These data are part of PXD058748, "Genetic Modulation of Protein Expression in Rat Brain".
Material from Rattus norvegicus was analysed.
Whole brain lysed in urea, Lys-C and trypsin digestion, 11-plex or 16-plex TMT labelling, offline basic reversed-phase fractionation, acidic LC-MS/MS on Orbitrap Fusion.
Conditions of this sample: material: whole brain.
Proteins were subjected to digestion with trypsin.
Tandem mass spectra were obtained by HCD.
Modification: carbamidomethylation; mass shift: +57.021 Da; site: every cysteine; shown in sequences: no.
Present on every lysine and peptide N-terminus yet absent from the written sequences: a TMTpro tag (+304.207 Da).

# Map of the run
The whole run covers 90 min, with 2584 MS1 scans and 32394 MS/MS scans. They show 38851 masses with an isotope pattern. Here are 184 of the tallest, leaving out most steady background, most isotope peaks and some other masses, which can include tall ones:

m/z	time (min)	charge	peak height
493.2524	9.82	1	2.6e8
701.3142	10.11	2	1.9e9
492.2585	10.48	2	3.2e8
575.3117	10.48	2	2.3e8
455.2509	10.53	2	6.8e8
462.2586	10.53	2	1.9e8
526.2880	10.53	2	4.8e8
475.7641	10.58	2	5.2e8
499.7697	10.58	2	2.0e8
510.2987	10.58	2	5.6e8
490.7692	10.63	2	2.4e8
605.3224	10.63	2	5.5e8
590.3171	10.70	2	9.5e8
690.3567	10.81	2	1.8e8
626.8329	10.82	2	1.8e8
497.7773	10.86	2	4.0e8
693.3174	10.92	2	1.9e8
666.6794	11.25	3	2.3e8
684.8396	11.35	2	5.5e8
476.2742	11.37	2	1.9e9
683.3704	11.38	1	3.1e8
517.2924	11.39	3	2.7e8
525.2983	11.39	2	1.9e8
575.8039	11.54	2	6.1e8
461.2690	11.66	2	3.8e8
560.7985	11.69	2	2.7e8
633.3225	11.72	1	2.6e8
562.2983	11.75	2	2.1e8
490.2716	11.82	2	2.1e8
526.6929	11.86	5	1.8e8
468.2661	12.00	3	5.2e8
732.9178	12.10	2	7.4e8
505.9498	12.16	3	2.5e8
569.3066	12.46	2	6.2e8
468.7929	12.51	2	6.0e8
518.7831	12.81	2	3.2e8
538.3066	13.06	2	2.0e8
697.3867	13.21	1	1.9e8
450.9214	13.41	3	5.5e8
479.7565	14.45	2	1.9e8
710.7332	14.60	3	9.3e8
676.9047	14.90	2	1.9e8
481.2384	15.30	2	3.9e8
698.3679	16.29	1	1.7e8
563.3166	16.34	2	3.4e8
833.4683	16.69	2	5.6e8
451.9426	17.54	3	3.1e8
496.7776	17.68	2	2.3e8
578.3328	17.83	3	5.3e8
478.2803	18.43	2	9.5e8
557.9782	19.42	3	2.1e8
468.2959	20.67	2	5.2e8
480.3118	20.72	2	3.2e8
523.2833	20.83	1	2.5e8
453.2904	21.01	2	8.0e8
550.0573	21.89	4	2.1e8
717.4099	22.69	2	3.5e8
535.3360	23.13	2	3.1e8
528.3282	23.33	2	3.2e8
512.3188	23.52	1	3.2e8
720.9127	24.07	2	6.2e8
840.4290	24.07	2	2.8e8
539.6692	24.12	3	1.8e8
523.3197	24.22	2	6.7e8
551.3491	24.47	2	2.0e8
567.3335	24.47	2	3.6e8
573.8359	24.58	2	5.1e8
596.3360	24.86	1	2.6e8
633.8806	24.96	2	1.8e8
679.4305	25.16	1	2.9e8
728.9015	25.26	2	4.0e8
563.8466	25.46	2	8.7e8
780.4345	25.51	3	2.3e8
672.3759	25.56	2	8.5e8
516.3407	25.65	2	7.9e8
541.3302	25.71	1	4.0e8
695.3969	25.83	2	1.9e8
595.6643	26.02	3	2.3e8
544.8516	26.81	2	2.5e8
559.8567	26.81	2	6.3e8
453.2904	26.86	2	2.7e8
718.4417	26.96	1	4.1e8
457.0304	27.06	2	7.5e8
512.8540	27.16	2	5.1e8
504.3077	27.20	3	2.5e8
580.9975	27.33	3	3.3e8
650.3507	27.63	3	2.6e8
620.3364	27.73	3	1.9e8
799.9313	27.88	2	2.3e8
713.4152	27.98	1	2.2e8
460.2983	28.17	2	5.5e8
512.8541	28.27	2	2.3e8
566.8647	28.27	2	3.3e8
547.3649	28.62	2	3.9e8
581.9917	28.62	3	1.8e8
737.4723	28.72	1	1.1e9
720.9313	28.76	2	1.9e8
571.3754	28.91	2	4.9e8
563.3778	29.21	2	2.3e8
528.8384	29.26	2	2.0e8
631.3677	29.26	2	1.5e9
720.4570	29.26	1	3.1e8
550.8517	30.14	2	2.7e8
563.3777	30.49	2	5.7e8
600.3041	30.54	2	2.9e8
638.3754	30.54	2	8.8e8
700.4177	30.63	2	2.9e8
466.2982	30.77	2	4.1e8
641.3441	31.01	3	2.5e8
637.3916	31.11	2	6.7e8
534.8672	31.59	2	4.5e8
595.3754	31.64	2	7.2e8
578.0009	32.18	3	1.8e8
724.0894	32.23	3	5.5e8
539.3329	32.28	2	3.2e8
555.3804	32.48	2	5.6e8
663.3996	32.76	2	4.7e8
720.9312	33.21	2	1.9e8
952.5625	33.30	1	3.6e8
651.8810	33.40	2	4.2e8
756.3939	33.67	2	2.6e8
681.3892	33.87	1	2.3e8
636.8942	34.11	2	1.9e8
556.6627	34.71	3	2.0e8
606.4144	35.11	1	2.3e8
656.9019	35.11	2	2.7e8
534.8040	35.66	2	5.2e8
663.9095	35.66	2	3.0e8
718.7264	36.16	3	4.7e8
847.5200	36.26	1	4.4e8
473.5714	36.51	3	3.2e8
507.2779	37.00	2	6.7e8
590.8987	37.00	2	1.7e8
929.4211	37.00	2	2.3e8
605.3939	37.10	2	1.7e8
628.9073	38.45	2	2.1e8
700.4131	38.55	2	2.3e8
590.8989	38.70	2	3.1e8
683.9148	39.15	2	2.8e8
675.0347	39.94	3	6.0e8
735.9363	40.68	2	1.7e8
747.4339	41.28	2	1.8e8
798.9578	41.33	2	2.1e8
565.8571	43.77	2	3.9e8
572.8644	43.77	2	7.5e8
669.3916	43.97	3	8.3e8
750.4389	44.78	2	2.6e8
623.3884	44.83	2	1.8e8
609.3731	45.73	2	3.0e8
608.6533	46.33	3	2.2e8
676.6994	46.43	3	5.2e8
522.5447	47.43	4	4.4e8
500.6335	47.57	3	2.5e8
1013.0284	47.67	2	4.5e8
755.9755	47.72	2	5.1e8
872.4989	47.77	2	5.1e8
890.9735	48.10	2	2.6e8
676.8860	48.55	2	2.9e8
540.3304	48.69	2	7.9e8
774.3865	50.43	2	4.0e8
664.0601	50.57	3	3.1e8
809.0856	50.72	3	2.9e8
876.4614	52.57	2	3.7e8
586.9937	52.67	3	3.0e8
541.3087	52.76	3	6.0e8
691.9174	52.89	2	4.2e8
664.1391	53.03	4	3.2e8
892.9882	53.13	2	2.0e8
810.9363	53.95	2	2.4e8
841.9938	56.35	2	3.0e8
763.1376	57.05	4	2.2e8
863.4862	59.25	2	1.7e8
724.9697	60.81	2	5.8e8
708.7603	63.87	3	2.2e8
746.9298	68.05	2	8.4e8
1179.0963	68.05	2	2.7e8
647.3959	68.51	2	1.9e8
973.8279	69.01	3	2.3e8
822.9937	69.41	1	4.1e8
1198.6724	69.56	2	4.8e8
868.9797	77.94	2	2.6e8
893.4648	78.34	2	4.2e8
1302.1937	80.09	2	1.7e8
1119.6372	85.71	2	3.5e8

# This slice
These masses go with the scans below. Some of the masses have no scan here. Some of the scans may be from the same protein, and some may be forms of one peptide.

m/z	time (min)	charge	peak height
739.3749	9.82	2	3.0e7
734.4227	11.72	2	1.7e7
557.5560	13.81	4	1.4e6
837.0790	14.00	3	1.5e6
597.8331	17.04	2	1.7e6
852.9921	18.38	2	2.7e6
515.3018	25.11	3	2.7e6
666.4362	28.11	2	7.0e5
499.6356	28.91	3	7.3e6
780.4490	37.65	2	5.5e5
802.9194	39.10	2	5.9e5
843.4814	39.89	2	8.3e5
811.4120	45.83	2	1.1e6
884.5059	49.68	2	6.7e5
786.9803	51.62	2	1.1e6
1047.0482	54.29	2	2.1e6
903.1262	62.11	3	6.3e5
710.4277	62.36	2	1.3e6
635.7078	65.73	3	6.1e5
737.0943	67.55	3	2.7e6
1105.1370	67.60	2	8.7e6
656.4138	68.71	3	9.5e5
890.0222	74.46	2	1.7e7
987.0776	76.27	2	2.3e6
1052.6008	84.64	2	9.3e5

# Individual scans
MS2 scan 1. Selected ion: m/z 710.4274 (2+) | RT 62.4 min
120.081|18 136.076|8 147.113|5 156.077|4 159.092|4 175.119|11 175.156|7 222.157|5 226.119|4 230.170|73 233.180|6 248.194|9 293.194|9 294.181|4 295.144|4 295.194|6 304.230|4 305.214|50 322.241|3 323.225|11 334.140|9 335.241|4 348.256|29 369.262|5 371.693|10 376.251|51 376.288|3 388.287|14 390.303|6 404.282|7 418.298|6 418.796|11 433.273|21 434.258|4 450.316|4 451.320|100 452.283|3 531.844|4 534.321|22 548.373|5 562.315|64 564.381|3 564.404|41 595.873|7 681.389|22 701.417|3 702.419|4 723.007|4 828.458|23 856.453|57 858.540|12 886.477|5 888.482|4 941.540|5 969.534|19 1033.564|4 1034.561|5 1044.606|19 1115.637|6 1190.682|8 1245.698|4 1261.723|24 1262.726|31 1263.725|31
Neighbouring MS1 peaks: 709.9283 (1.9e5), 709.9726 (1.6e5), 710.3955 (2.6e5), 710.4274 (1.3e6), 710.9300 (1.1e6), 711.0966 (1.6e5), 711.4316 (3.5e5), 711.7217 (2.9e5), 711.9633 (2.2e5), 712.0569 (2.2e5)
Peak assignments: 451.320: y1 +K; 564.404: y2 +L; 858.540: y4 +FF; 1044.606: y6 +GE; 376.251: b1 +A; 433.273: b2 +G; 562.315: b3 +E; 856.453: b5 +FF; 969.534: b6 +L; 348.256: a1; 534.321: a3; 828.458: a5; 941.540: a6; 701.417: parent-H2O 2+; 295.144: int FF; 334.140: int GEF; 120.081: immonium F; 305.214: whole tag
Peptide candidates:
1) AGEFFLK (50%)
From: Lipoyl synthase, mitochondrial (Lias, Q5XIH4), if the peptide is right

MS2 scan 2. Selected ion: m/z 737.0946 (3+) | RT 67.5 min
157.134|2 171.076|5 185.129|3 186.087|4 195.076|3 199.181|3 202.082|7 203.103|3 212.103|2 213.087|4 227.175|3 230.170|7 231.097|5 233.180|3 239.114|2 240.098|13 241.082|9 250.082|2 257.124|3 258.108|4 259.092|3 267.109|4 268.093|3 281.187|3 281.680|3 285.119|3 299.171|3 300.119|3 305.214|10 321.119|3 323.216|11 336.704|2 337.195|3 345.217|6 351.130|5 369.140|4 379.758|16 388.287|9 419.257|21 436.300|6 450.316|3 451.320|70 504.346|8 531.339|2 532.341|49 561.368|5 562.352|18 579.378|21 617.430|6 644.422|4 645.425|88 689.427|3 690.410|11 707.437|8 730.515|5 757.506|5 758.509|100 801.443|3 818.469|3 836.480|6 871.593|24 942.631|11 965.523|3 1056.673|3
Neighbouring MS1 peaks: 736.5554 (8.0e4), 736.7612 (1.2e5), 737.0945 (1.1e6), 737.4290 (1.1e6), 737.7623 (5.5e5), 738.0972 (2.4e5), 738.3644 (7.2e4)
Peak assignments: 451.320: y1 +K; 579.378: y2 +Q; 707.437: y3 +Q; 836.480: y4 +E; 965.523: y5 +E; 419.257: b1 +N; 532.341: b2 +L; 645.425: b3 +L; 758.509: b4 +L; 871.593: b5 +L; 942.631: b6 +A; 1056.673: b7 +N; 561.368: y2-H2O; 562.352: y2-NH3; 281.680: y2-NH3 2+; 689.427: y3-H2O; 690.410: y3-NH3; 818.469: y4-H2O; 504.346: a2; 617.430: a3; 730.515: a4; 157.134: int LA-CO; 185.129: int LA; 186.087: int AN; 199.181: int LL-CO; 202.082: int NS; 203.103: int TE-CO; 213.087: int TE-H2O; 227.175: int LL; 231.097: int TE; 240.098: int EQ-H2O; 241.082: int EE-H2O; 257.124: int QQ; 258.108: int EQ; 259.092: int EE; 299.171: int LAN; 305.214: whole tag
Peptide candidates:
1) NLLLLANSTEEQQK (99%)
From: Rho-associated protein kinase 2 (Rock2, Q62868)

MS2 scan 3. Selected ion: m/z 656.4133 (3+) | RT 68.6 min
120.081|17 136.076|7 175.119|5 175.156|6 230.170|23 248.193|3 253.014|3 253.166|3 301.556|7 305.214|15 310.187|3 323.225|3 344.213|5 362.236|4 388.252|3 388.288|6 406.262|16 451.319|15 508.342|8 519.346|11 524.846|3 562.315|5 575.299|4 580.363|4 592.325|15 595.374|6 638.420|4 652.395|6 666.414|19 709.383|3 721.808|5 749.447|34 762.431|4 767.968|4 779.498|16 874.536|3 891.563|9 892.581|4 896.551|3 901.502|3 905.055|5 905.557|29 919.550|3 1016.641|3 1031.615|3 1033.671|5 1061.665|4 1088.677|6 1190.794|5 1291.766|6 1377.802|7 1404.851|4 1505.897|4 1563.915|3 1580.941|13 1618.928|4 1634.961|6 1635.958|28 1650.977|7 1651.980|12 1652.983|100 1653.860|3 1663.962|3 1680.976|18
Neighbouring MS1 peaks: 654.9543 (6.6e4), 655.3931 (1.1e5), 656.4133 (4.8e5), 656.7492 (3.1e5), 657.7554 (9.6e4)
Peak assignments: 451.319: y1 +K; 508.342: y2 +G; 595.374: y3 +S; 652.395: y4 +G; 749.447: y5 +P; 919.550: y7 +GL; 406.262: b1 +T; 519.346: b2 +L; 666.414: b3 +F; 779.498: b4 +I; 892.581: b5 +L; 524.846: b6 2+ +R; 1088.677: b7-NH3; 638.420: a3; 120.081: immonium F; 305.214: whole tag
Peptide candidates:
1) TLFILRGLPGSGK (99%)
From: 2',3'-cyclic-nucleotide 3'-phosphodiesterase (Cnp, P13233)

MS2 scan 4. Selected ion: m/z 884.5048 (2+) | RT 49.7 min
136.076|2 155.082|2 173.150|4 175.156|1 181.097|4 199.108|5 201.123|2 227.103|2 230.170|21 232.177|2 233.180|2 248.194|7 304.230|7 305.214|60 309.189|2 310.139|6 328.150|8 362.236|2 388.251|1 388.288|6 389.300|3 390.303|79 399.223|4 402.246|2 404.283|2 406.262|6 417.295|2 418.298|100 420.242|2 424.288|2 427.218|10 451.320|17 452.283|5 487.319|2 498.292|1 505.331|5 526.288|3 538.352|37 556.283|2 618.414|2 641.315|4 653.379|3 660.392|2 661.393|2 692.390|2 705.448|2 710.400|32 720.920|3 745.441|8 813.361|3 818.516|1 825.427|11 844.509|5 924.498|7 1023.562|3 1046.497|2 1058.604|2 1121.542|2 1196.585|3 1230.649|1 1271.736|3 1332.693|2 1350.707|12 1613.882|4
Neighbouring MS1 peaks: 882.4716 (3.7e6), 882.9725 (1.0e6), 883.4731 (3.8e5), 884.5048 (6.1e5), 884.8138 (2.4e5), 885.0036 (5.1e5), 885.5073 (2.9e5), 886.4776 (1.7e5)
Peak assignments: 451.320: y1 +K; 538.352: y2 +S; 653.379: y3 +D; 710.400: y4 +G; 825.427: y5 +D; 924.498: y6 +V; 1023.562: y7 +V; 1350.707: y10 +PTE; 418.298: b1 +I; 745.441: b4 +PTE; 844.509: b5 +V; 1058.604: b7 +VD; 1230.649: b9 +GD; 692.390: y4-H2O; 1332.693: y10-H2O; 390.303: a1; 181.097: int PT-H2O; 199.108: int PT; 310.139: int PTE-H2O; 328.150: int PTE; 427.218: int PTEV; 526.288: int PTEVV; 641.315: int PTEVVD; 305.214: whole tag
Peptide candidates:
1) IPTEVVDGDSK (99%)
From: Erythrocyte membrane protein band 4.1-like 3 (Epb41l3, A0A8I6AAL7)

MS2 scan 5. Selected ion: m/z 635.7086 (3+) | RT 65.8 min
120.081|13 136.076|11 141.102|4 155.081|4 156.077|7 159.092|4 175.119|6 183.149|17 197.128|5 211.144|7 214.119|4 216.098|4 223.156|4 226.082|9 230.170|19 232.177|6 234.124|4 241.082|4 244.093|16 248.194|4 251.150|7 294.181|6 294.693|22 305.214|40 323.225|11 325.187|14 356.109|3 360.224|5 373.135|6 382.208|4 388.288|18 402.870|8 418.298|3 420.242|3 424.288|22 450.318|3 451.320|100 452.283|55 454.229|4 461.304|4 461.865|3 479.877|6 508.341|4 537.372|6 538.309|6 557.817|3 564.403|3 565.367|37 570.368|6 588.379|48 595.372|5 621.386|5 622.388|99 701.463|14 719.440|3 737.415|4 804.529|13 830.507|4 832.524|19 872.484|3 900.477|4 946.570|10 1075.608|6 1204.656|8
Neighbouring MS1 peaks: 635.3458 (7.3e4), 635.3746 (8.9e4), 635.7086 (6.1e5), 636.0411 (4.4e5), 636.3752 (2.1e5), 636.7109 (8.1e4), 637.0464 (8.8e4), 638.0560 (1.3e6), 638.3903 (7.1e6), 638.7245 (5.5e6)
Peak assignments: 451.320: y1 +K; 588.379: y2 +H; 294.693: y2 2+; 701.463: y3 +L; 830.507: y4 +E; 452.283: b1 +F; 565.367: b2 +L; 622.388: b3 +G; 719.440: b4 +P; 832.524: b5 +L; 946.570: b6 +N; 1075.608: b7 +E; 1204.656: b8 +E; 570.368: y2-H2O; 424.288: a1; 537.372: a2; 804.529: a5; 155.081: int GP; 183.149: int PL-CO; 211.144: int PL; 216.098: int NE-CO; 223.156: int LH-CO; 226.082: int NE-H2O; 244.093: int NE; 251.150: int LH; 325.187: int PLN; 373.135: int NEE; 382.208: int GPLN; 454.229: int PLNE; 120.081: immonium F; 305.214: whole tag
Peptide candidates:
1) FLGPLNEELHK (99%)
From: UDP-glucose glycoprotein glucosyltransferase 2 (ENSRNOG00000063112, A0A8I6AAP2)

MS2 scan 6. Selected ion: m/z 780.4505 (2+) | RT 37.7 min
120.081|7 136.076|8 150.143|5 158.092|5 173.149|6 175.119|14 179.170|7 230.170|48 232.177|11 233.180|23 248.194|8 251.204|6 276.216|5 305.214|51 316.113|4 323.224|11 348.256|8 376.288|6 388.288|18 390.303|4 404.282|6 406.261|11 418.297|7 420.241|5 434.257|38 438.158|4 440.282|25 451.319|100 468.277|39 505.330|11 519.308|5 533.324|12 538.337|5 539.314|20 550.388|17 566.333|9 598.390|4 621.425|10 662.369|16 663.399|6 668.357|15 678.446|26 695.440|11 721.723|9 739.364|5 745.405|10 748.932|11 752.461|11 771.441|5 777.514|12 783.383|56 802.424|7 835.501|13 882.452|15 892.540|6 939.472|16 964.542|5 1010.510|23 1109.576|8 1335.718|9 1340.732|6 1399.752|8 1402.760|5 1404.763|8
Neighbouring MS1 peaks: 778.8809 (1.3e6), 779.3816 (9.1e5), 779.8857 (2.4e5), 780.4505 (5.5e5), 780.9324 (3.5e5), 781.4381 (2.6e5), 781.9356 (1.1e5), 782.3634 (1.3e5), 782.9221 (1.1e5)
Peak assignments: 451.319: y1 +K; 550.388: y2 +V; 621.425: y3 +A; 678.446: y4 +G; 777.514: y5 +V; 892.540: y6 +D; 468.277: b1 +Y; 539.314: b2 +A; 668.357: b3 +E; 783.383: b4 +D; 882.452: b5 +V; 939.472: b6 +G; 1010.510: b7 +A; 1109.576: b8 +V; 440.282: a1; 771.441: parent-H2O 2+; 316.113: int AED; 136.076: immonium Y; 305.214: whole tag
Peptide candidates:
1) YAEDVGAVK (99%)
From: CWC25 spliceosome-associated protein homolog (Cwc25, A0A8I5ZK98)

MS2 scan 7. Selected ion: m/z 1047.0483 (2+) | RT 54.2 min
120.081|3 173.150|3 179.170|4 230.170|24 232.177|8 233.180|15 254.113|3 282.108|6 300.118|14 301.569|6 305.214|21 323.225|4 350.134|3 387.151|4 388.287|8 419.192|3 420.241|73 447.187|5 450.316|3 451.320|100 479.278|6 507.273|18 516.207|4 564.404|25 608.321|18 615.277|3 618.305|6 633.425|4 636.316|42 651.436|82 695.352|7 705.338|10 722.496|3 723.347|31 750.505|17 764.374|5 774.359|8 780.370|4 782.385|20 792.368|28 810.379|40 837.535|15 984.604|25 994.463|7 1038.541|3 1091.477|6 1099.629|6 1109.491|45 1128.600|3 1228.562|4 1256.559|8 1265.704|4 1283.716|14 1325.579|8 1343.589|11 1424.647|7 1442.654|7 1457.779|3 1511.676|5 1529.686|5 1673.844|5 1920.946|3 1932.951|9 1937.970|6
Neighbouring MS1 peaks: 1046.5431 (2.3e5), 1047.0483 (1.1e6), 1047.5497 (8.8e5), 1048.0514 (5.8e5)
Peak assignments: 451.320: y1 +K; 564.404: y2 +L; 651.436: y3 +S; 750.505: y4 +V; 837.535: y5 +S; 984.604: y6 +F; 1099.629: y7 +D; 1283.716: y9 +PS; 1457.779: y11 +SS; 1673.844: y13 +SE; 420.241: b1 +D; 507.273: b2 +S; 636.316: b3 +E; 723.347: b4 +S; 810.379: b5 +S; 994.463: b7 +PS; 1109.491: b8 +D; 1256.559: b9 +F; 1343.589: b10 +S; 1442.654: b11 +V; 1529.686: b12 +S; 633.425: y3-H2O; 1265.704: y9-H2O; 618.305: b3-H2O; 705.338: b4-H2O; 792.368: b5-H2O; 1091.477: b8-H2O; 1325.579: b10-H2O; 1424.647: b11-H2O; 1511.676: b12-H2O; 479.278: a2; 608.321: a3; 695.352: a4; 782.385: a5; 1228.562: a9; 1038.541: parent-NH3 2+; 282.108: int PSD-H2O; 300.118: int PSD; 350.134: int SDF; 387.151: int SPSD; 447.187: int PSDF; 120.081: immonium F; 305.214: whole tag
Peptide candidates:
1) DSESSPSDFSVSLK (99%)
From: Cytoplasmic protein (Nck2, A6INR5)

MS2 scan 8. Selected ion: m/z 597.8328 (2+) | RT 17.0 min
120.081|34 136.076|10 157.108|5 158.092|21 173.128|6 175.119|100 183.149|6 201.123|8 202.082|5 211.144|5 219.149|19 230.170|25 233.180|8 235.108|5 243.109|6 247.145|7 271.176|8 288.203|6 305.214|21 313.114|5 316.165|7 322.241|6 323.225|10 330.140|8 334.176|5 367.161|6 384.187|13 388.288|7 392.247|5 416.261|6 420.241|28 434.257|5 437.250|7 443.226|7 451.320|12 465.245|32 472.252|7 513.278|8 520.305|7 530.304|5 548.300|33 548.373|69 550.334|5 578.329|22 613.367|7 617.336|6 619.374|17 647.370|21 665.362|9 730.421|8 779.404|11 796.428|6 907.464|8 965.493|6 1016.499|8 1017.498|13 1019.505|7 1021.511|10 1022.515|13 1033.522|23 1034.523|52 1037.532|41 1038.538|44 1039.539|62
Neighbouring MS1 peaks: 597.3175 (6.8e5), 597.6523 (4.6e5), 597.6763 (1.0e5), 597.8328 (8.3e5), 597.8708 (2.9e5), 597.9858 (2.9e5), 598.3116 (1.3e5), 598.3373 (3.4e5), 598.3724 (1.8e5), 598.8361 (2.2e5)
Peak assignments: 175.119: y1 +R; 288.203: y2 +I; 416.261: y3 +Q; 530.304: y4 +N; 617.336: y5 +S; 730.421: y6 +I; 465.245: b1 +C; 578.329: b2 +I; 665.362: b3 +S; 779.404: b4 +N; 907.464: b5 +Q; 157.108: y1-H2O; 158.092: y1-NH3; 271.176: y2-NH3; 513.278: y4-NH3; 437.250: a1; 550.334: a2; 330.140: int SNQ; 443.226: int ISNQ; 305.214: whole tag
Peptide candidates:
1) CISNQIR (99%)
From: Exocyst complex component 1 (Exoc1, A0A8I5ZLJ5)

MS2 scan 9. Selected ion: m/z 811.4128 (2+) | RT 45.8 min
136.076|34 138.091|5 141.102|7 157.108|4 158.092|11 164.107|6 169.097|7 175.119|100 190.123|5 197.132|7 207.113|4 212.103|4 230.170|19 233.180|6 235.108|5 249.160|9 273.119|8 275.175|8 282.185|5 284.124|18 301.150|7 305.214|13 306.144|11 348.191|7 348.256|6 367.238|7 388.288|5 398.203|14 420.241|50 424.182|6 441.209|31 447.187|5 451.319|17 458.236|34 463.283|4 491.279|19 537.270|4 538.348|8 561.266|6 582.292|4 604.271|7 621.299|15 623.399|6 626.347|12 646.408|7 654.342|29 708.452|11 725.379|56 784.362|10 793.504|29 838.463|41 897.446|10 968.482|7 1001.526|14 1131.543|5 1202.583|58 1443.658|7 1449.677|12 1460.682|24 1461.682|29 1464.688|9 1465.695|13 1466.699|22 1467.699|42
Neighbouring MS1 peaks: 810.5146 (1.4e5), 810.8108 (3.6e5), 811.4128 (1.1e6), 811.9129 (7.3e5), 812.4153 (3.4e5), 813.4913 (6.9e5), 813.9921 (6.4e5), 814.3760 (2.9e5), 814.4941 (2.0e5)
Peak assignments: 175.119: y1 +R; 458.236: y4 +PAD; 621.299: y5 +Y; 784.362: y6 +Y; 897.446: y7 +L; 968.482: y8 +A; 1131.543: y9 +Y; 1202.583: y10 +A; 420.241: b1 +D; 491.279: b2 +A; 654.342: b3 +Y; 725.379: b4 +A; 838.463: b5 +L; 1001.526: b6 +Y; 157.108: y1-H2O; 158.092: y1-NH3; 273.119: y2-NH3; 441.209: y4-NH3; 604.271: y5-NH3; 463.283: a2; 626.347: a3; 141.102: int PA-CO; 169.097: int PA; 207.113: int AY-CO; 235.108: int AY; 284.124: int PAD; 306.144: int AYA; 348.191: int YAL; 447.187: int YPAD; 537.270: int LYYP; 136.076: immonium Y; 305.214: whole tag
Peptide candidates:
1) DAYALYYPADR (99%)
From: Pituitary adenylate cyclase-activating polypeptide (Adcyap1, P13589)

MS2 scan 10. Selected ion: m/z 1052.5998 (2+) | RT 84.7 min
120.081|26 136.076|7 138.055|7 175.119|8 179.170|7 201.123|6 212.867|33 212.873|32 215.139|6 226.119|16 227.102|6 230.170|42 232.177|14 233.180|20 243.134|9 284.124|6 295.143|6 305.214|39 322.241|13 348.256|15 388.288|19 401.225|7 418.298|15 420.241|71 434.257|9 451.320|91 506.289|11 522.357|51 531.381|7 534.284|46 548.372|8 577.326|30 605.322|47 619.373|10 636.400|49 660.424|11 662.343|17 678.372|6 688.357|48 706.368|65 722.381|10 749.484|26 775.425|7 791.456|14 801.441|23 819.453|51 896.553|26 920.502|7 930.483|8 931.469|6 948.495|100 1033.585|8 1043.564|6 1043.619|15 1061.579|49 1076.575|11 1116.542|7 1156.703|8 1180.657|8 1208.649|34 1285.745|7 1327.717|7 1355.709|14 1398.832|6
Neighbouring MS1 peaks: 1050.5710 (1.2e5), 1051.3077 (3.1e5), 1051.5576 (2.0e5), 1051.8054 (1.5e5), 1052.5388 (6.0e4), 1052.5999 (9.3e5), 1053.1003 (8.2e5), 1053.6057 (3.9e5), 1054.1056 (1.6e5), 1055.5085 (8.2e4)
Peak assignments: 451.320: y1 +K; 522.357: y2 +A; 636.400: y3 +N; 749.484: y4 +L; 896.553: y5 +F; 1043.619: y6 +F; 1156.703: y7 +L; 1285.745: y8 +E; 1398.832: y9 +I; 420.241: b1 +D; 534.284: b2 +N; 605.322: b3 +A; 706.368: b4 +T; 819.453: b5 +I; 948.495: b6 +E; 1061.579: b7 +L; 1208.649: b8 +F; 1355.709: b9 +F; 619.373: y3-NH3; 688.357: b4-H2O; 801.441: b5-H2O; 930.483: b6-H2O; 931.469: b6-NH3; 1043.564: b7-H2O; 506.289: a2; 577.326: a3; 678.372: a4; 791.456: a5; 920.502: a6; 1033.585: a7; 1180.657: a8; 1327.717: a9; 215.139: int TI; 243.134: int IE; 295.143: int FF; 120.081: immonium F; 305.214: whole tag
Peptide candidates:
1) DNATIELFFLNAK (99%)
From: FERM domain containing 4A (Frmd4a, A0A8I6AR03)

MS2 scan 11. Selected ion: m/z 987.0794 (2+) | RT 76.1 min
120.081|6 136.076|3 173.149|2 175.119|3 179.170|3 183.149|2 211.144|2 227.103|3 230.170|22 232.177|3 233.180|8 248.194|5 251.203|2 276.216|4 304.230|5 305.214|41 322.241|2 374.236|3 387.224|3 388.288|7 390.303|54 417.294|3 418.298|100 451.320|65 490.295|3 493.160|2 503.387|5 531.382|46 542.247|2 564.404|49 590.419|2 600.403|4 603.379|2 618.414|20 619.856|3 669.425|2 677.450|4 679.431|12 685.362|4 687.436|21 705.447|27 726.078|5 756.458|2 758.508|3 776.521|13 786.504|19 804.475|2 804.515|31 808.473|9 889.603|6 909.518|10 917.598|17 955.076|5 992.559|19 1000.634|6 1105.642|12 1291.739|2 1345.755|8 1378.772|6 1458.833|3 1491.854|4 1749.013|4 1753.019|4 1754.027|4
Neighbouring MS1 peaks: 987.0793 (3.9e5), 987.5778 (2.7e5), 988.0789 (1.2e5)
Peak assignments: 451.320: y1 +K; 564.404: y2 +I; 679.431: y3 +D; 808.473: y4 +E; 909.518: y5 +T; 418.298: b1 +I; 531.382: b2 +I; 618.414: b3 +S; 705.447: b4 +S; 804.515: b5 +V; 917.598: b6 +I; 992.559: y6-CH4SO; 1105.642: y7-CH4SO; 1291.739: y9-CH4SO; 1378.772: y10-CH4SO; 1491.854: y11-CH4SO; 600.403: b3-H2O; 687.436: b4-H2O; 786.504: b5-H2O; 1000.634: b7-CH4SO; 1345.755: b10-CH4SO; 1458.833: b11-CH4SO; 390.303: a1; 503.387: a2; 590.419: a3; 677.450: a4; 776.521: a5; 889.603: a6; 955.076: parent-CH4SO 2+; 387.224: int ISSV; 493.160: int M(ox)TED; 305.214: whole tag
Peptide candidates:
1) IISSVIM(ox)TEDIK (99%)
From: Eukaryotic translation initiation factor 4 gamma 1 (Eif4g1, D3ZU13)

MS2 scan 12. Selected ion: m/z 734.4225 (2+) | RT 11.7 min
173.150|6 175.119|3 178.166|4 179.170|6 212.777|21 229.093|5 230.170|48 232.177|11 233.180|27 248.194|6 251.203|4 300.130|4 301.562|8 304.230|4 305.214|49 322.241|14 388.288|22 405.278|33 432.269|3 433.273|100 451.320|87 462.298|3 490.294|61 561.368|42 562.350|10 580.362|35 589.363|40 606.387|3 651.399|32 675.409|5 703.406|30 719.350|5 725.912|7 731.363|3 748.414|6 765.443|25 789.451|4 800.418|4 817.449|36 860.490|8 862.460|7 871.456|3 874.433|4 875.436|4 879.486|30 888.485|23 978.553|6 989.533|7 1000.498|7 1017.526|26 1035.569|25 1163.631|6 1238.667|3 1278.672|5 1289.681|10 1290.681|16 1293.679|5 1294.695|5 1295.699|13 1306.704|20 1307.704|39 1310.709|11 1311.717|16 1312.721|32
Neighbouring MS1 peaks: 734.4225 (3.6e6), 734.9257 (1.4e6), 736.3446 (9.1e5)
Peak assignments: 451.320: y1 +K; 580.362: y2 +E; 651.399: y3 +A; 765.443: y4 +N; 879.486: y5 +N; 978.553: y6 +V; 1035.569: y7 +G; 433.273: b1 +Q; 490.294: b2 +G; 589.363: b3 +V; 703.406: b4 +N; 817.449: b5 +N; 888.485: b6 +A; 1017.526: b7 +E; 562.350: y2-H2O; 748.414: y4-NH3; 862.460: y5-NH3; 800.418: b5-NH3; 871.456: b6-NH3; 1000.498: b7-NH3; 405.278: a1; 462.298: a2; 561.368: a3; 675.409: a4; 789.451: a5; 860.490: a6; 989.533: a7; 725.912: parent-NH3 2+; 229.093: int NN; 300.130: int NNA; 305.214: whole tag
Peptide candidates:
1) QGVNNAEK (99%)
From: Glutaminase kidney isoform, mitochondrial (Gls, P13264)

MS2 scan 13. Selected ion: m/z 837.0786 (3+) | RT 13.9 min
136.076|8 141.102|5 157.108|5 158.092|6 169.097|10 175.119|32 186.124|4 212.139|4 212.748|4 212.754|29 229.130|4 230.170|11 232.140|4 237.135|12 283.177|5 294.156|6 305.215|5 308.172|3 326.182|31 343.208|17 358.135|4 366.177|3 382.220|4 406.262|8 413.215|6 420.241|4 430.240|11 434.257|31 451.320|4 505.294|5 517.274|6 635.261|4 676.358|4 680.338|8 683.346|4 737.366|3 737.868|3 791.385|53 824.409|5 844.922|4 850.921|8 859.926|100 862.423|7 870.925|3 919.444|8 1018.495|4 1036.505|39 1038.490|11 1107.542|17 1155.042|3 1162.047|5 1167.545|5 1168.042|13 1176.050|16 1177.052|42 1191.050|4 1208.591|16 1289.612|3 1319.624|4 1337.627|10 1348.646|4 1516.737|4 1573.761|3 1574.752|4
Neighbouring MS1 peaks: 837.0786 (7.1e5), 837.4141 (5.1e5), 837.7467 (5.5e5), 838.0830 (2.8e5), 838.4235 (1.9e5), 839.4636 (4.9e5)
Peak assignments: 175.119: y1 +R; 343.208: y3 +PA; 430.240: y4 +S; 517.274: y5 +S; 680.338: y6 +Y; 1036.505: y10; 1107.542: y11 +A; 1208.591: y12 +T; 1337.627: y13 +E; 824.409: y16 2+ +GPR; 859.926: y17 2+ +A; 1038.490: y22 2+; 434.257: b1 +E; 505.294: b2 +A; 676.358: b5 +GGG; 791.385: b6 +D; 862.423: b7 +A; 919.444: b8 +G; 737.366: b13 2+; 157.108: y1-H2O; 158.092: y1-NH3; 229.130: y2-NH3; 326.182: y3-NH3; 413.215: y4-NH3; 1018.495: y10-H2O; 1319.624: y13-H2O; 1573.761: y15-NH3; 850.921: y17-H2O 2+; 870.925: b16-H2O 2+; 406.262: a1; 141.102: int AP-CO; 169.097: int AP; 382.220: int AGPR; 136.076: immonium Y; 305.215: whole tag; 737.868: b13 2+ 13C; 1574.752: y15-NH3 13C
Peptide candidates:
1) EAGGGDAGPRETAPTSAYSSPAR (99%)
From: Heat shock 70kDa protein 12A (Predicted), isoform CRA_b (Hspa12a_predicted, A6JI71)

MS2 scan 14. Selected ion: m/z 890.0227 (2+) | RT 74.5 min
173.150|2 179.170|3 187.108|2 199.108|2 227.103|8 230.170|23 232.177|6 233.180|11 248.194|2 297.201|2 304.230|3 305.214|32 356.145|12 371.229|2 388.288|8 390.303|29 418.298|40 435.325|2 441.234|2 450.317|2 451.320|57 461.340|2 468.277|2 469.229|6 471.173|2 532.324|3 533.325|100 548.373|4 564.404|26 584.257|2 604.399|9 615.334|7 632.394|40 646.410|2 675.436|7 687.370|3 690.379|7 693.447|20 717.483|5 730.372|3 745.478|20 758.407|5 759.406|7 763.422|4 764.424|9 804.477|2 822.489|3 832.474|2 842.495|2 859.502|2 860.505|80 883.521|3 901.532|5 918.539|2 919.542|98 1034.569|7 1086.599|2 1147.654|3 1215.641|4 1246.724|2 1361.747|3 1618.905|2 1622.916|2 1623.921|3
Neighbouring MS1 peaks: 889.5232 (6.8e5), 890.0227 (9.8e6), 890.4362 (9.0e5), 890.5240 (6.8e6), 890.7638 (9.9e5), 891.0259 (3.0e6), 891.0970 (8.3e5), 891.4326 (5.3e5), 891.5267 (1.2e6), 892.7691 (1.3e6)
Peak assignments: 451.320: y1 +K; 564.404: y2 +L; 693.447: y3 +E; 822.489: y4 +E; 919.542: y5 +P; 1034.569: y6 +D; 1147.654: y7 +L; 1246.724: y8 +V; 1361.747: y9 +D; 418.298: b1 +I; 533.325: b2 +D; 632.394: b3 +V; 745.478: b4 +L; 860.505: b5 +D; 1086.599: b7 +PE; 1215.641: b8 +E; 675.436: y3-H2O; 804.477: y4-H2O; 901.532: y5-H2O; 842.495: b5-H2O; 390.303: a1; 604.399: a3; 717.483: a4; 199.108: int PE-CO; 227.103: int PE; 356.145: int PEE; 469.229: int PEEL; 471.173: int DPEE; 305.214: whole tag
Peptide candidates:
1) IDVLDPEELK (99%)
From: Polysaccharide biosynthesis domain containing 1 (Pbdc1, G3V6C3)

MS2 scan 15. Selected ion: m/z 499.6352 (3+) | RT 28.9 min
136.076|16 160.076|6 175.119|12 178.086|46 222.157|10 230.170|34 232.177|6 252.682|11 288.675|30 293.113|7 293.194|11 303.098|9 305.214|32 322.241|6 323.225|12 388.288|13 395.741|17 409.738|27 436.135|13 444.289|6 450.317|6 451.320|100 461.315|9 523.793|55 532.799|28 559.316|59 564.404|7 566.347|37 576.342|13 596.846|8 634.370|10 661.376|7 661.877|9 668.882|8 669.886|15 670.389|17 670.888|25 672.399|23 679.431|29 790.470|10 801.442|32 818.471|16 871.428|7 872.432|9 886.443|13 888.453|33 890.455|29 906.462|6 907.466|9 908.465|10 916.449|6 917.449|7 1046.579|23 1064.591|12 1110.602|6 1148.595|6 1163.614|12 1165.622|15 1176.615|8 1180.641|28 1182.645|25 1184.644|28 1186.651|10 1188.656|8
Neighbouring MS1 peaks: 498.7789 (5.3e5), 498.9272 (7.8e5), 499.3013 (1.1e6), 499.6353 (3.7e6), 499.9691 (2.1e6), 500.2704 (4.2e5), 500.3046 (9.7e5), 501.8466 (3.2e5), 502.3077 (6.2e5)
Peak assignments: 451.320: y1 +K; 566.347: y2 +D; 679.431: y3 +L; 461.315: b1 +R; 576.342: b2 +D; 288.675: b2 2+; 818.471: b4 +LE; 409.738: b4 2+; 1046.579: b6 +LD; 523.793: b6 2+; 790.470: y4-H2O; 559.316: b2-NH3; 672.399: b3-NH3; 801.442: b4-NH3; 305.214: whole tag
Peptide candidates:
1) RDLELDK (98%)
From: Protein phosphatase 1B (Ppm1b, P35815)

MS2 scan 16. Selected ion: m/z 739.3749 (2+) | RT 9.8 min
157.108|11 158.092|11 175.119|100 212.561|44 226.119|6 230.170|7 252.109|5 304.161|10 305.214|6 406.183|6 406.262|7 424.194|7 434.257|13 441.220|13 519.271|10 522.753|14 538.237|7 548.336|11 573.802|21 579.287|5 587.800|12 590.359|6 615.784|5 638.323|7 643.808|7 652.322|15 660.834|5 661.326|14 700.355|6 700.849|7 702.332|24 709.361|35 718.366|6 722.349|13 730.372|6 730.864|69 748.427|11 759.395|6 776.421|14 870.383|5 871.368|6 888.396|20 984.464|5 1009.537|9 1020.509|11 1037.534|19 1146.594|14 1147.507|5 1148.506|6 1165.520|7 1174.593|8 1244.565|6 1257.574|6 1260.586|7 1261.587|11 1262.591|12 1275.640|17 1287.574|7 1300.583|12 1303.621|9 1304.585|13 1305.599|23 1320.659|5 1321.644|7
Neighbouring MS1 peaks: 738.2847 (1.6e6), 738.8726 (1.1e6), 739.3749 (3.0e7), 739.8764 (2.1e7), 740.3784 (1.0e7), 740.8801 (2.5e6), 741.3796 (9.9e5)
Peak assignments: 175.119: y1 +R; 304.161: y2 +E; 441.220: y3 +H; 702.332: y5 +FN; 888.396: y7 +GE; 522.753: y8 2+ +R; 434.257: b1 +E; 590.359: b2 +R; 776.421: b4 +GE; 1037.534: b6 +FN; 519.271: b6 2+; 1174.593: b7 +H; 587.800: b7 2+; 652.322: b8 2+ +E; 157.108: y1-H2O; 158.092: y1-NH3; 424.194: y3-NH3; 538.237: y4-NH3; 870.383: y7-H2O; 871.368: y7-NH3; 759.395: b4-NH3; 1020.509: b6-NH3; 579.287: b7-NH3 2+; 643.808: b8-NH3 2+; 406.262: a1; 748.427: a4; 1009.537: a6; 1146.594: a7; 730.372: parent-H2O 2+; 730.864: parent-NH3 2+; 252.109: int NH; 305.214: whole tag
Peptide candidates:
1) ERGEFNHER (99%)
From: Sodium/potassium-transporting ATPase subunit beta-1 (Atp1b1, P07340)

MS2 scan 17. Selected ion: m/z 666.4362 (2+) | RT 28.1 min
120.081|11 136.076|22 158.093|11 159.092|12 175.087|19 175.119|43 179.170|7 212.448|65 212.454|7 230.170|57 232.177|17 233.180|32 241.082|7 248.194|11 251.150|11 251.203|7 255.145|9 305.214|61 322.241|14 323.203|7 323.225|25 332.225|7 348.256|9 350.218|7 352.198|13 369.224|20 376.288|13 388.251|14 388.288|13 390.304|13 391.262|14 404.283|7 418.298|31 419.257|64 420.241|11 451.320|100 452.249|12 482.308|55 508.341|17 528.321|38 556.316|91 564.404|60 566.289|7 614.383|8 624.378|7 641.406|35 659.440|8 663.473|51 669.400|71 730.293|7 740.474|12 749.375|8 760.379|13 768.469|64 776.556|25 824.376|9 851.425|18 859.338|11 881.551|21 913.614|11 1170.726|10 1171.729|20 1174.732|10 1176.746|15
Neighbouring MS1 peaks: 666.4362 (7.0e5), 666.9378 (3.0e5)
Peak assignments: 451.320: y1 +K; 564.404: y2 +L; 663.473: y3 +V; 776.556: y4 +L; 913.614: y5 +H; 419.257: b2 +GG; 556.316: b3 +H; 669.400: b4 +L; 768.469: b5 +V; 881.551: b6 +L; 391.262: a2; 528.321: a3; 641.406: a4; 740.474: a5; 251.150: int HL; 350.218: int HLV; 305.214: whole tag
Peptide candidates:
1) GGHLVLK (95%)
From: Transmembrane protein 143 (Tmem143, D3ZSD8)

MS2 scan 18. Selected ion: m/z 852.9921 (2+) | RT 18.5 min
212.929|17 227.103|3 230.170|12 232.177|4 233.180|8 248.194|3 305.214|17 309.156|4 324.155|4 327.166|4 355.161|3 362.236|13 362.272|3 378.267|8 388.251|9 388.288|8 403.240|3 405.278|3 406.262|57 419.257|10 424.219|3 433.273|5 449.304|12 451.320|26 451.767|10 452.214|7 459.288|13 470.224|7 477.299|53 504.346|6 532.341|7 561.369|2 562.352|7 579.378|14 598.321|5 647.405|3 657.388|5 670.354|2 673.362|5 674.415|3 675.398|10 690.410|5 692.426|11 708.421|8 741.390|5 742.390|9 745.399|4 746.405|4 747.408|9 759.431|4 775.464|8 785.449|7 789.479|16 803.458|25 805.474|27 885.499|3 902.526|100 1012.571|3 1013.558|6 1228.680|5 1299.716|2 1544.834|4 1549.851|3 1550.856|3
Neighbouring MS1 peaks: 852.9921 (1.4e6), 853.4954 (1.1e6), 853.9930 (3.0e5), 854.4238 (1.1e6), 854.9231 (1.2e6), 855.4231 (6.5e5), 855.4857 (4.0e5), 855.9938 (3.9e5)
Peak assignments: 451.320: y1 +K; 579.378: y2 +Q; 708.421: y3 +E; 805.474: y4 +P; 902.526: y5 +P; 451.767: y5 2+; 1228.680: y8 +PTQ; 1299.716: y9 +A; 406.262: b1 +T; 477.299: b2 +A; 675.398: b4 +PT; 803.458: b5 +Q; 561.369: y2-H2O; 562.352: y2-NH3; 690.410: y3-H2O; 885.499: y5-NH3; 1012.571: y6-H2O; 1013.558: y6-NH3; 459.288: b2-H2O; 657.388: b4-H2O; 785.449: b5-H2O; 378.267: a1; 449.304: a2; 647.405: a4; 775.464: a5; 227.103: int PE; 309.156: int PTQ-H2O; 324.155: int PPE; 327.166: int PTQ; 355.161: int PEQ; 424.219: int PTQP; 452.214: int QPPE; 305.214: whole tag
Peptide candidates:
1) TAPTQPPEQK (99%)
From: SR-related and CTD-associated factor 4 (Scaf4, Q63627)

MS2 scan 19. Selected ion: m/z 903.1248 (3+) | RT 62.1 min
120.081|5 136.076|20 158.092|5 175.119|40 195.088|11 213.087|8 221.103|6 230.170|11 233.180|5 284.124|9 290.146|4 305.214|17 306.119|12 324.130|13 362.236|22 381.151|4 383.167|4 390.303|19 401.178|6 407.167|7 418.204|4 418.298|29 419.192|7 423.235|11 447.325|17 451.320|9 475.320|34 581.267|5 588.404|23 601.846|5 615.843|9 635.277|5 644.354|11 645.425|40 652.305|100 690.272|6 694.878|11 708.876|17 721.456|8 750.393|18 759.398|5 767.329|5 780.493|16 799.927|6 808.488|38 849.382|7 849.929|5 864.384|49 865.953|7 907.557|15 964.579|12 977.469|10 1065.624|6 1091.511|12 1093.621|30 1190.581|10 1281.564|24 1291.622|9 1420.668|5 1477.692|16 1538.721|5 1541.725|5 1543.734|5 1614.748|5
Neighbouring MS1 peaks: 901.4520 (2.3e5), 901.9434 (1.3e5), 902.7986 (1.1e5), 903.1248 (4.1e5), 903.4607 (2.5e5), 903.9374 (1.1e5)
Peak assignments: 175.119: y1 +R; 290.146: y2 +D; 418.204: y3 +Q; 581.267: y4 +Y; 652.305: y5 +A; 767.329: y6 +D; 864.384: y7 +P; 977.469: y8 +I; 1091.511: y9 +N; 1190.581: y10 +V; 1291.622: y11 +T; 1420.668: y12 +E; 1477.692: y13 +G; 1614.748: y14 +H; 362.236: b1 +G; 475.320: b2 +I; 588.404: b3 +I; 645.425: b4 +G; 808.488: b5 +Y; 907.557: b6 +V; 964.579: b7 +G; 1093.621: b8 +E; 615.843: b9 2+ +H; 644.354: b10 2+ +G; 708.876: b11 2+ +E; 759.398: b12 2+ +T; 865.953: b14 2+ +VN; 158.092: y1-NH3; 401.178: y3-NH3; 635.277: y5-NH3; 750.393: b12-H2O 2+; 799.927: b13-H2O 2+; 447.325: a2; 780.493: a5; 1065.624: a8; 195.088: int HG; 213.087: int PD; 284.124: int PDA; 306.119: int GEH-H2O; 324.130: int GEH; 381.151: int GEHG; 690.272: int PDAYQD; 136.076: immonium Y; 305.214: whole tag
Peptide candidates:
1) GIIGYVGEHGETVNIPDAYQDR (99%)
From: Dual 3',5'-cyclic-AMP and -GMP phosphodiesterase 11A (Pde11a, Q8VID6)

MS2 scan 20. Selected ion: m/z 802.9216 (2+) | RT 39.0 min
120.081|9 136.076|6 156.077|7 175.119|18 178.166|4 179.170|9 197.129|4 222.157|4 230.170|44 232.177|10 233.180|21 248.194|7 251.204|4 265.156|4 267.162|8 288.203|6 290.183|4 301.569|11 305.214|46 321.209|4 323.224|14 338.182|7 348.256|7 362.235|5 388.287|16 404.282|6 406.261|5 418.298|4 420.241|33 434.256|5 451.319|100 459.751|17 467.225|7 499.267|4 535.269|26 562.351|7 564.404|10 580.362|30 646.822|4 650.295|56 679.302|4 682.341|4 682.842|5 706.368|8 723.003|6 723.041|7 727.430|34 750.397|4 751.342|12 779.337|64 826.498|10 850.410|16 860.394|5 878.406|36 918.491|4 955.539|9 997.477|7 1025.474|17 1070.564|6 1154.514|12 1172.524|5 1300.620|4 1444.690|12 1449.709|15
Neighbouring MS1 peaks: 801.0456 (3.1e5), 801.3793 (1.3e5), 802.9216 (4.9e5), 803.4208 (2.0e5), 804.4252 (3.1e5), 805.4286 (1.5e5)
Peak assignments: 451.319: y1 +K; 580.362: y2 +E; 727.430: y3 +F; 826.498: y4 +V; 955.539: y5 +E; 1070.564: y6 +D; 420.241: b1 +D; 535.269: b2 +D; 650.295: b3 +D; 779.337: b4 +E; 878.406: b5 +V; 1025.474: b6 +F; 1154.514: b7 +E; 562.351: y2-H2O; 860.394: b5-H2O; 751.342: a4; 850.410: a5; 997.477: a6; 120.081: immonium F; 305.214: whole tag
Peptide candidates:
1) DDDEVFEK (99%)
From: Eukaryotic translation initiation factor 4 gamma 1 (Eif4g1, D3ZU13)

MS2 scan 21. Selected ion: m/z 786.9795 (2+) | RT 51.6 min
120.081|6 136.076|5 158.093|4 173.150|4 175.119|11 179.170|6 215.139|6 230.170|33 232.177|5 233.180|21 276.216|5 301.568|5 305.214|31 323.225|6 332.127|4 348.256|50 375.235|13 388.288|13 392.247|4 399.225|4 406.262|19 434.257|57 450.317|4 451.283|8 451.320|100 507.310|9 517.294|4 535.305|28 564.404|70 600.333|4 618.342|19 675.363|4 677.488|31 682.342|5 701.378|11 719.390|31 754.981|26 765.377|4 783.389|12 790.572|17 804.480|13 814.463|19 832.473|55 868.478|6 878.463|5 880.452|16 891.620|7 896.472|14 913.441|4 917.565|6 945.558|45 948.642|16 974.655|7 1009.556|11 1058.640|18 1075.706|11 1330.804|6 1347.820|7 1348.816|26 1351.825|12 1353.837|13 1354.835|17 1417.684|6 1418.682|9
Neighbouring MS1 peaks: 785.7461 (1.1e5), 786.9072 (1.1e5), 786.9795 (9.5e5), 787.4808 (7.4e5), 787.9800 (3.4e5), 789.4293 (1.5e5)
Peak assignments: 451.320: y1 +K; 564.404: y2 +L; 677.488: y3 +I; 790.572: y4 +L; 891.620: y5 +T; 434.257: b1 +E; 535.305: b2 +T; 682.342: b3 +M(ox); 783.389: b4 +T; 896.472: b5 +L; 1009.556: b6 +I; 974.655: y6-CH4SO; 1075.706: y7-CH4SO; 517.294: b2-H2O; 618.342: b3-CH4SO; 719.390: b4-CH4SO; 765.377: b4-H2O; 832.473: b5-CH4SO; 878.463: b5-H2O; 945.558: b6-CH4SO; 1058.640: b7-CH4SO; 406.262: a1; 507.310: a2; 868.478: a5; 754.981: parent-CH4SO 2+; 305.214: whole tag
Peptide candidates:
1) ETM(ox)TLILK (99%)
From: Ribosomal protein S6 kinase alpha-1 (Rps6ka1, Q63531)

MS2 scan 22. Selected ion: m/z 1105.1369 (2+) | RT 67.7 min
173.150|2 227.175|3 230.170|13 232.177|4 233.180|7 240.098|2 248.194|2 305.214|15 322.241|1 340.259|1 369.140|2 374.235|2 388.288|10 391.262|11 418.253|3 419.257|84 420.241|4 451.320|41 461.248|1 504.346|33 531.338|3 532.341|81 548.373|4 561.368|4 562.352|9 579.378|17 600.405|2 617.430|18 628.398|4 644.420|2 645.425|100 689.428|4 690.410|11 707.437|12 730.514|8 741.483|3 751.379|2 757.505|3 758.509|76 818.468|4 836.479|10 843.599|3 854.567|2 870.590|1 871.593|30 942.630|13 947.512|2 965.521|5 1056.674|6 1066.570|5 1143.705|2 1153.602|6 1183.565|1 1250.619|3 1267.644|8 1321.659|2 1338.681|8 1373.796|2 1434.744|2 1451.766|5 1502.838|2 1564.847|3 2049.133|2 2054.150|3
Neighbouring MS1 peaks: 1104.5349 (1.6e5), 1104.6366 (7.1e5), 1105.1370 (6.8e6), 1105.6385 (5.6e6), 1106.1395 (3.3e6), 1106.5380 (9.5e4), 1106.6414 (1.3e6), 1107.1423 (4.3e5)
Same neutral mass as scan 2, in a different charge state and at about the same time. Shared peaks include scan 2's b5, b6, b7, y1, y2, y3, y4 and y5.
Peak assignments: 451.320: y1 +K; 579.378: y2 +Q; 707.437: y3 +Q; 836.479: y4 +E; 965.521: y5 +E; 1066.570: y6 +T; 1153.602: y7 +S; 1267.644: y8 +N; 1338.681: y9 +A; 1451.766: y10 +L; 1564.847: y11 +L; 419.257: b1 +N; 532.341: b2 +L; 645.425: b3 +L; 758.509: b4 +L; 871.593: b5 +L; 942.630: b6 +A; 1056.674: b7 +N; 1143.705: b8 +S; 1373.796: b10 +TE; 1502.838: b11 +E; 561.368: y2-H2O; 562.352: y2-NH3; 689.428: y3-H2O; 690.410: y3-NH3; 818.468: y4-H2O; 947.512: y5-H2O; 1250.619: y8-NH3; 1321.659: y9-NH3; 1434.744: y10-NH3; 628.398: b3-NH3; 741.483: b4-NH3; 854.567: b5-NH3; 391.262: a1; 504.346: a2; 617.430: a3; 730.514: a4; 843.599: a5; 227.175: int LL; 340.259: int LLL; 305.214: whole tag
Peptide candidates:
1) NLLLLANSTEEQQK (99%)
From: Rho-associated protein kinase 2 (Rock2, Q62868)

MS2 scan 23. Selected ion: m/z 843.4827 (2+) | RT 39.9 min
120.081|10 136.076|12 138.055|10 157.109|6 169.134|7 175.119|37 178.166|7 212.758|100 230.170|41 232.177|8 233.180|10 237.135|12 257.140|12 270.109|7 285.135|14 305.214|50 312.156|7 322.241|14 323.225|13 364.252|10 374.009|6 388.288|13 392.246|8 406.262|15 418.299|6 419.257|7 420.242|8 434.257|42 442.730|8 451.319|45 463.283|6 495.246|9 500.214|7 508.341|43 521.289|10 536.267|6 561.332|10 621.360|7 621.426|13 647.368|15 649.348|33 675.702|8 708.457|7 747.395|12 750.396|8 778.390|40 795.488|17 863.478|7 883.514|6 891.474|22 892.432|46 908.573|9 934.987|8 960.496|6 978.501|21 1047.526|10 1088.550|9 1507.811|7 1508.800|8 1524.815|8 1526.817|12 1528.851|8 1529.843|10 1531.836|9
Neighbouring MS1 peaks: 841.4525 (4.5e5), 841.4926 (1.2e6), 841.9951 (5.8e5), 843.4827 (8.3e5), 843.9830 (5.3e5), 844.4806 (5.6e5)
Peak assignments: 451.319: y1 +K; 508.341: y2 +G; 621.426: y3 +L; 708.457: y4 +S; 795.488: y5 +S; 908.573: y6 +L; 434.257: b1 +E; 521.289: b2 +S; 649.348: b3 +Q; 778.390: b4 +E; 891.474: b5 +L; 978.501: b6 +S; 960.496: b6-H2O; 1047.526: b7-H2O; 406.262: a1; 750.396: a4; 863.478: a5; 305.214: whole tag
Peptide candidates:
1) ESQELSSLGK (99%)
From: Nestin (Nes, P21263)

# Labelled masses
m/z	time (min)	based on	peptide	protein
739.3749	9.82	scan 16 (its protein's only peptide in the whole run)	ERGEFNHER	Atp1b1 (rests on one peptide)
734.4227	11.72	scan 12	QGVNNAEK	Gls
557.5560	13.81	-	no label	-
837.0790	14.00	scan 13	EAGGGDAGPRETAPTSAYSSPAR	Heat shock 70kDa protein 12A (Predicted), isoform CRA_b (A6JI71)
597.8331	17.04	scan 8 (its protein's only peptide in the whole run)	CISNQIR	Exoc1 (rests on one peptide)
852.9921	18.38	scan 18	TAPTQPPEQK	Scaf4
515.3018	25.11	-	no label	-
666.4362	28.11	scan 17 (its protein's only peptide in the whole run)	GGHLVLK	Tmem143 (rests on one peptide)
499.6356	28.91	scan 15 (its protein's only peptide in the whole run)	RDLELDK	Ppm1b (rests on one peptide)
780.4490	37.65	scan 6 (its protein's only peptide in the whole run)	YAEDVGAVK	Cwc25 (rests on one peptide)
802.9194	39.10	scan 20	DDDEVFEK	Eif4g1
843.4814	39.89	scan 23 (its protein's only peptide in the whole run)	ESQELSSLGK	Nes (rests on one peptide)
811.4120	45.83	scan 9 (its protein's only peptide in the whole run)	DAYALYYPADR	Adcyap1 (rests on one peptide)
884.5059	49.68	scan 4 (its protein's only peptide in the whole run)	IPTEVVDGDSK	Epb41l3 (rests on one peptide)
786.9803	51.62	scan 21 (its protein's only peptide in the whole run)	ETM(ox)TLILK	Rps6ka1 (rests on one peptide)
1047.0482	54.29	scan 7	DSESSPSDFSVSLK	Nck2
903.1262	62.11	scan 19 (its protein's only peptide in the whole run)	GIIGYVGEHGETVNIPDAYQDR	Pde11a (rests on one peptide)
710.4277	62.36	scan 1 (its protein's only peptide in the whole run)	AGEFFLK (uncertain)	Lias, if the peptide is right (rests on one peptide)
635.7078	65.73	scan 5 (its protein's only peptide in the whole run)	FLGPLNEELHK	UDP-glucose glycoprotein glucosyltransferase 2 (A0A8I6AAP2) (rests on one peptide)
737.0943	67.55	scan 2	NLLLLANSTEEQQK	Rock2
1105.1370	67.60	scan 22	NLLLLANSTEEQQK	Rock2
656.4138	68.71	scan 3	TLFILRGLPGSGK	Cnp
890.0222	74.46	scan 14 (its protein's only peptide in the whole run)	IDVLDPEELK	Pbdc1 (rests on one peptide)
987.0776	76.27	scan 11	IISSVIM(ox)TEDIK	Eif4g1
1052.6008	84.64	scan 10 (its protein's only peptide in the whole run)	DNATIELFFLNAK	Frmd4a (rests on one peptide)

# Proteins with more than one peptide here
- Scans 11 and 20: 2 peptides of Eukaryotic translation initiation factor 4 gamma 1 (Eif4g1, D3ZU13). These scans cover residues 718-729 and 859-866 of its 1599 residues.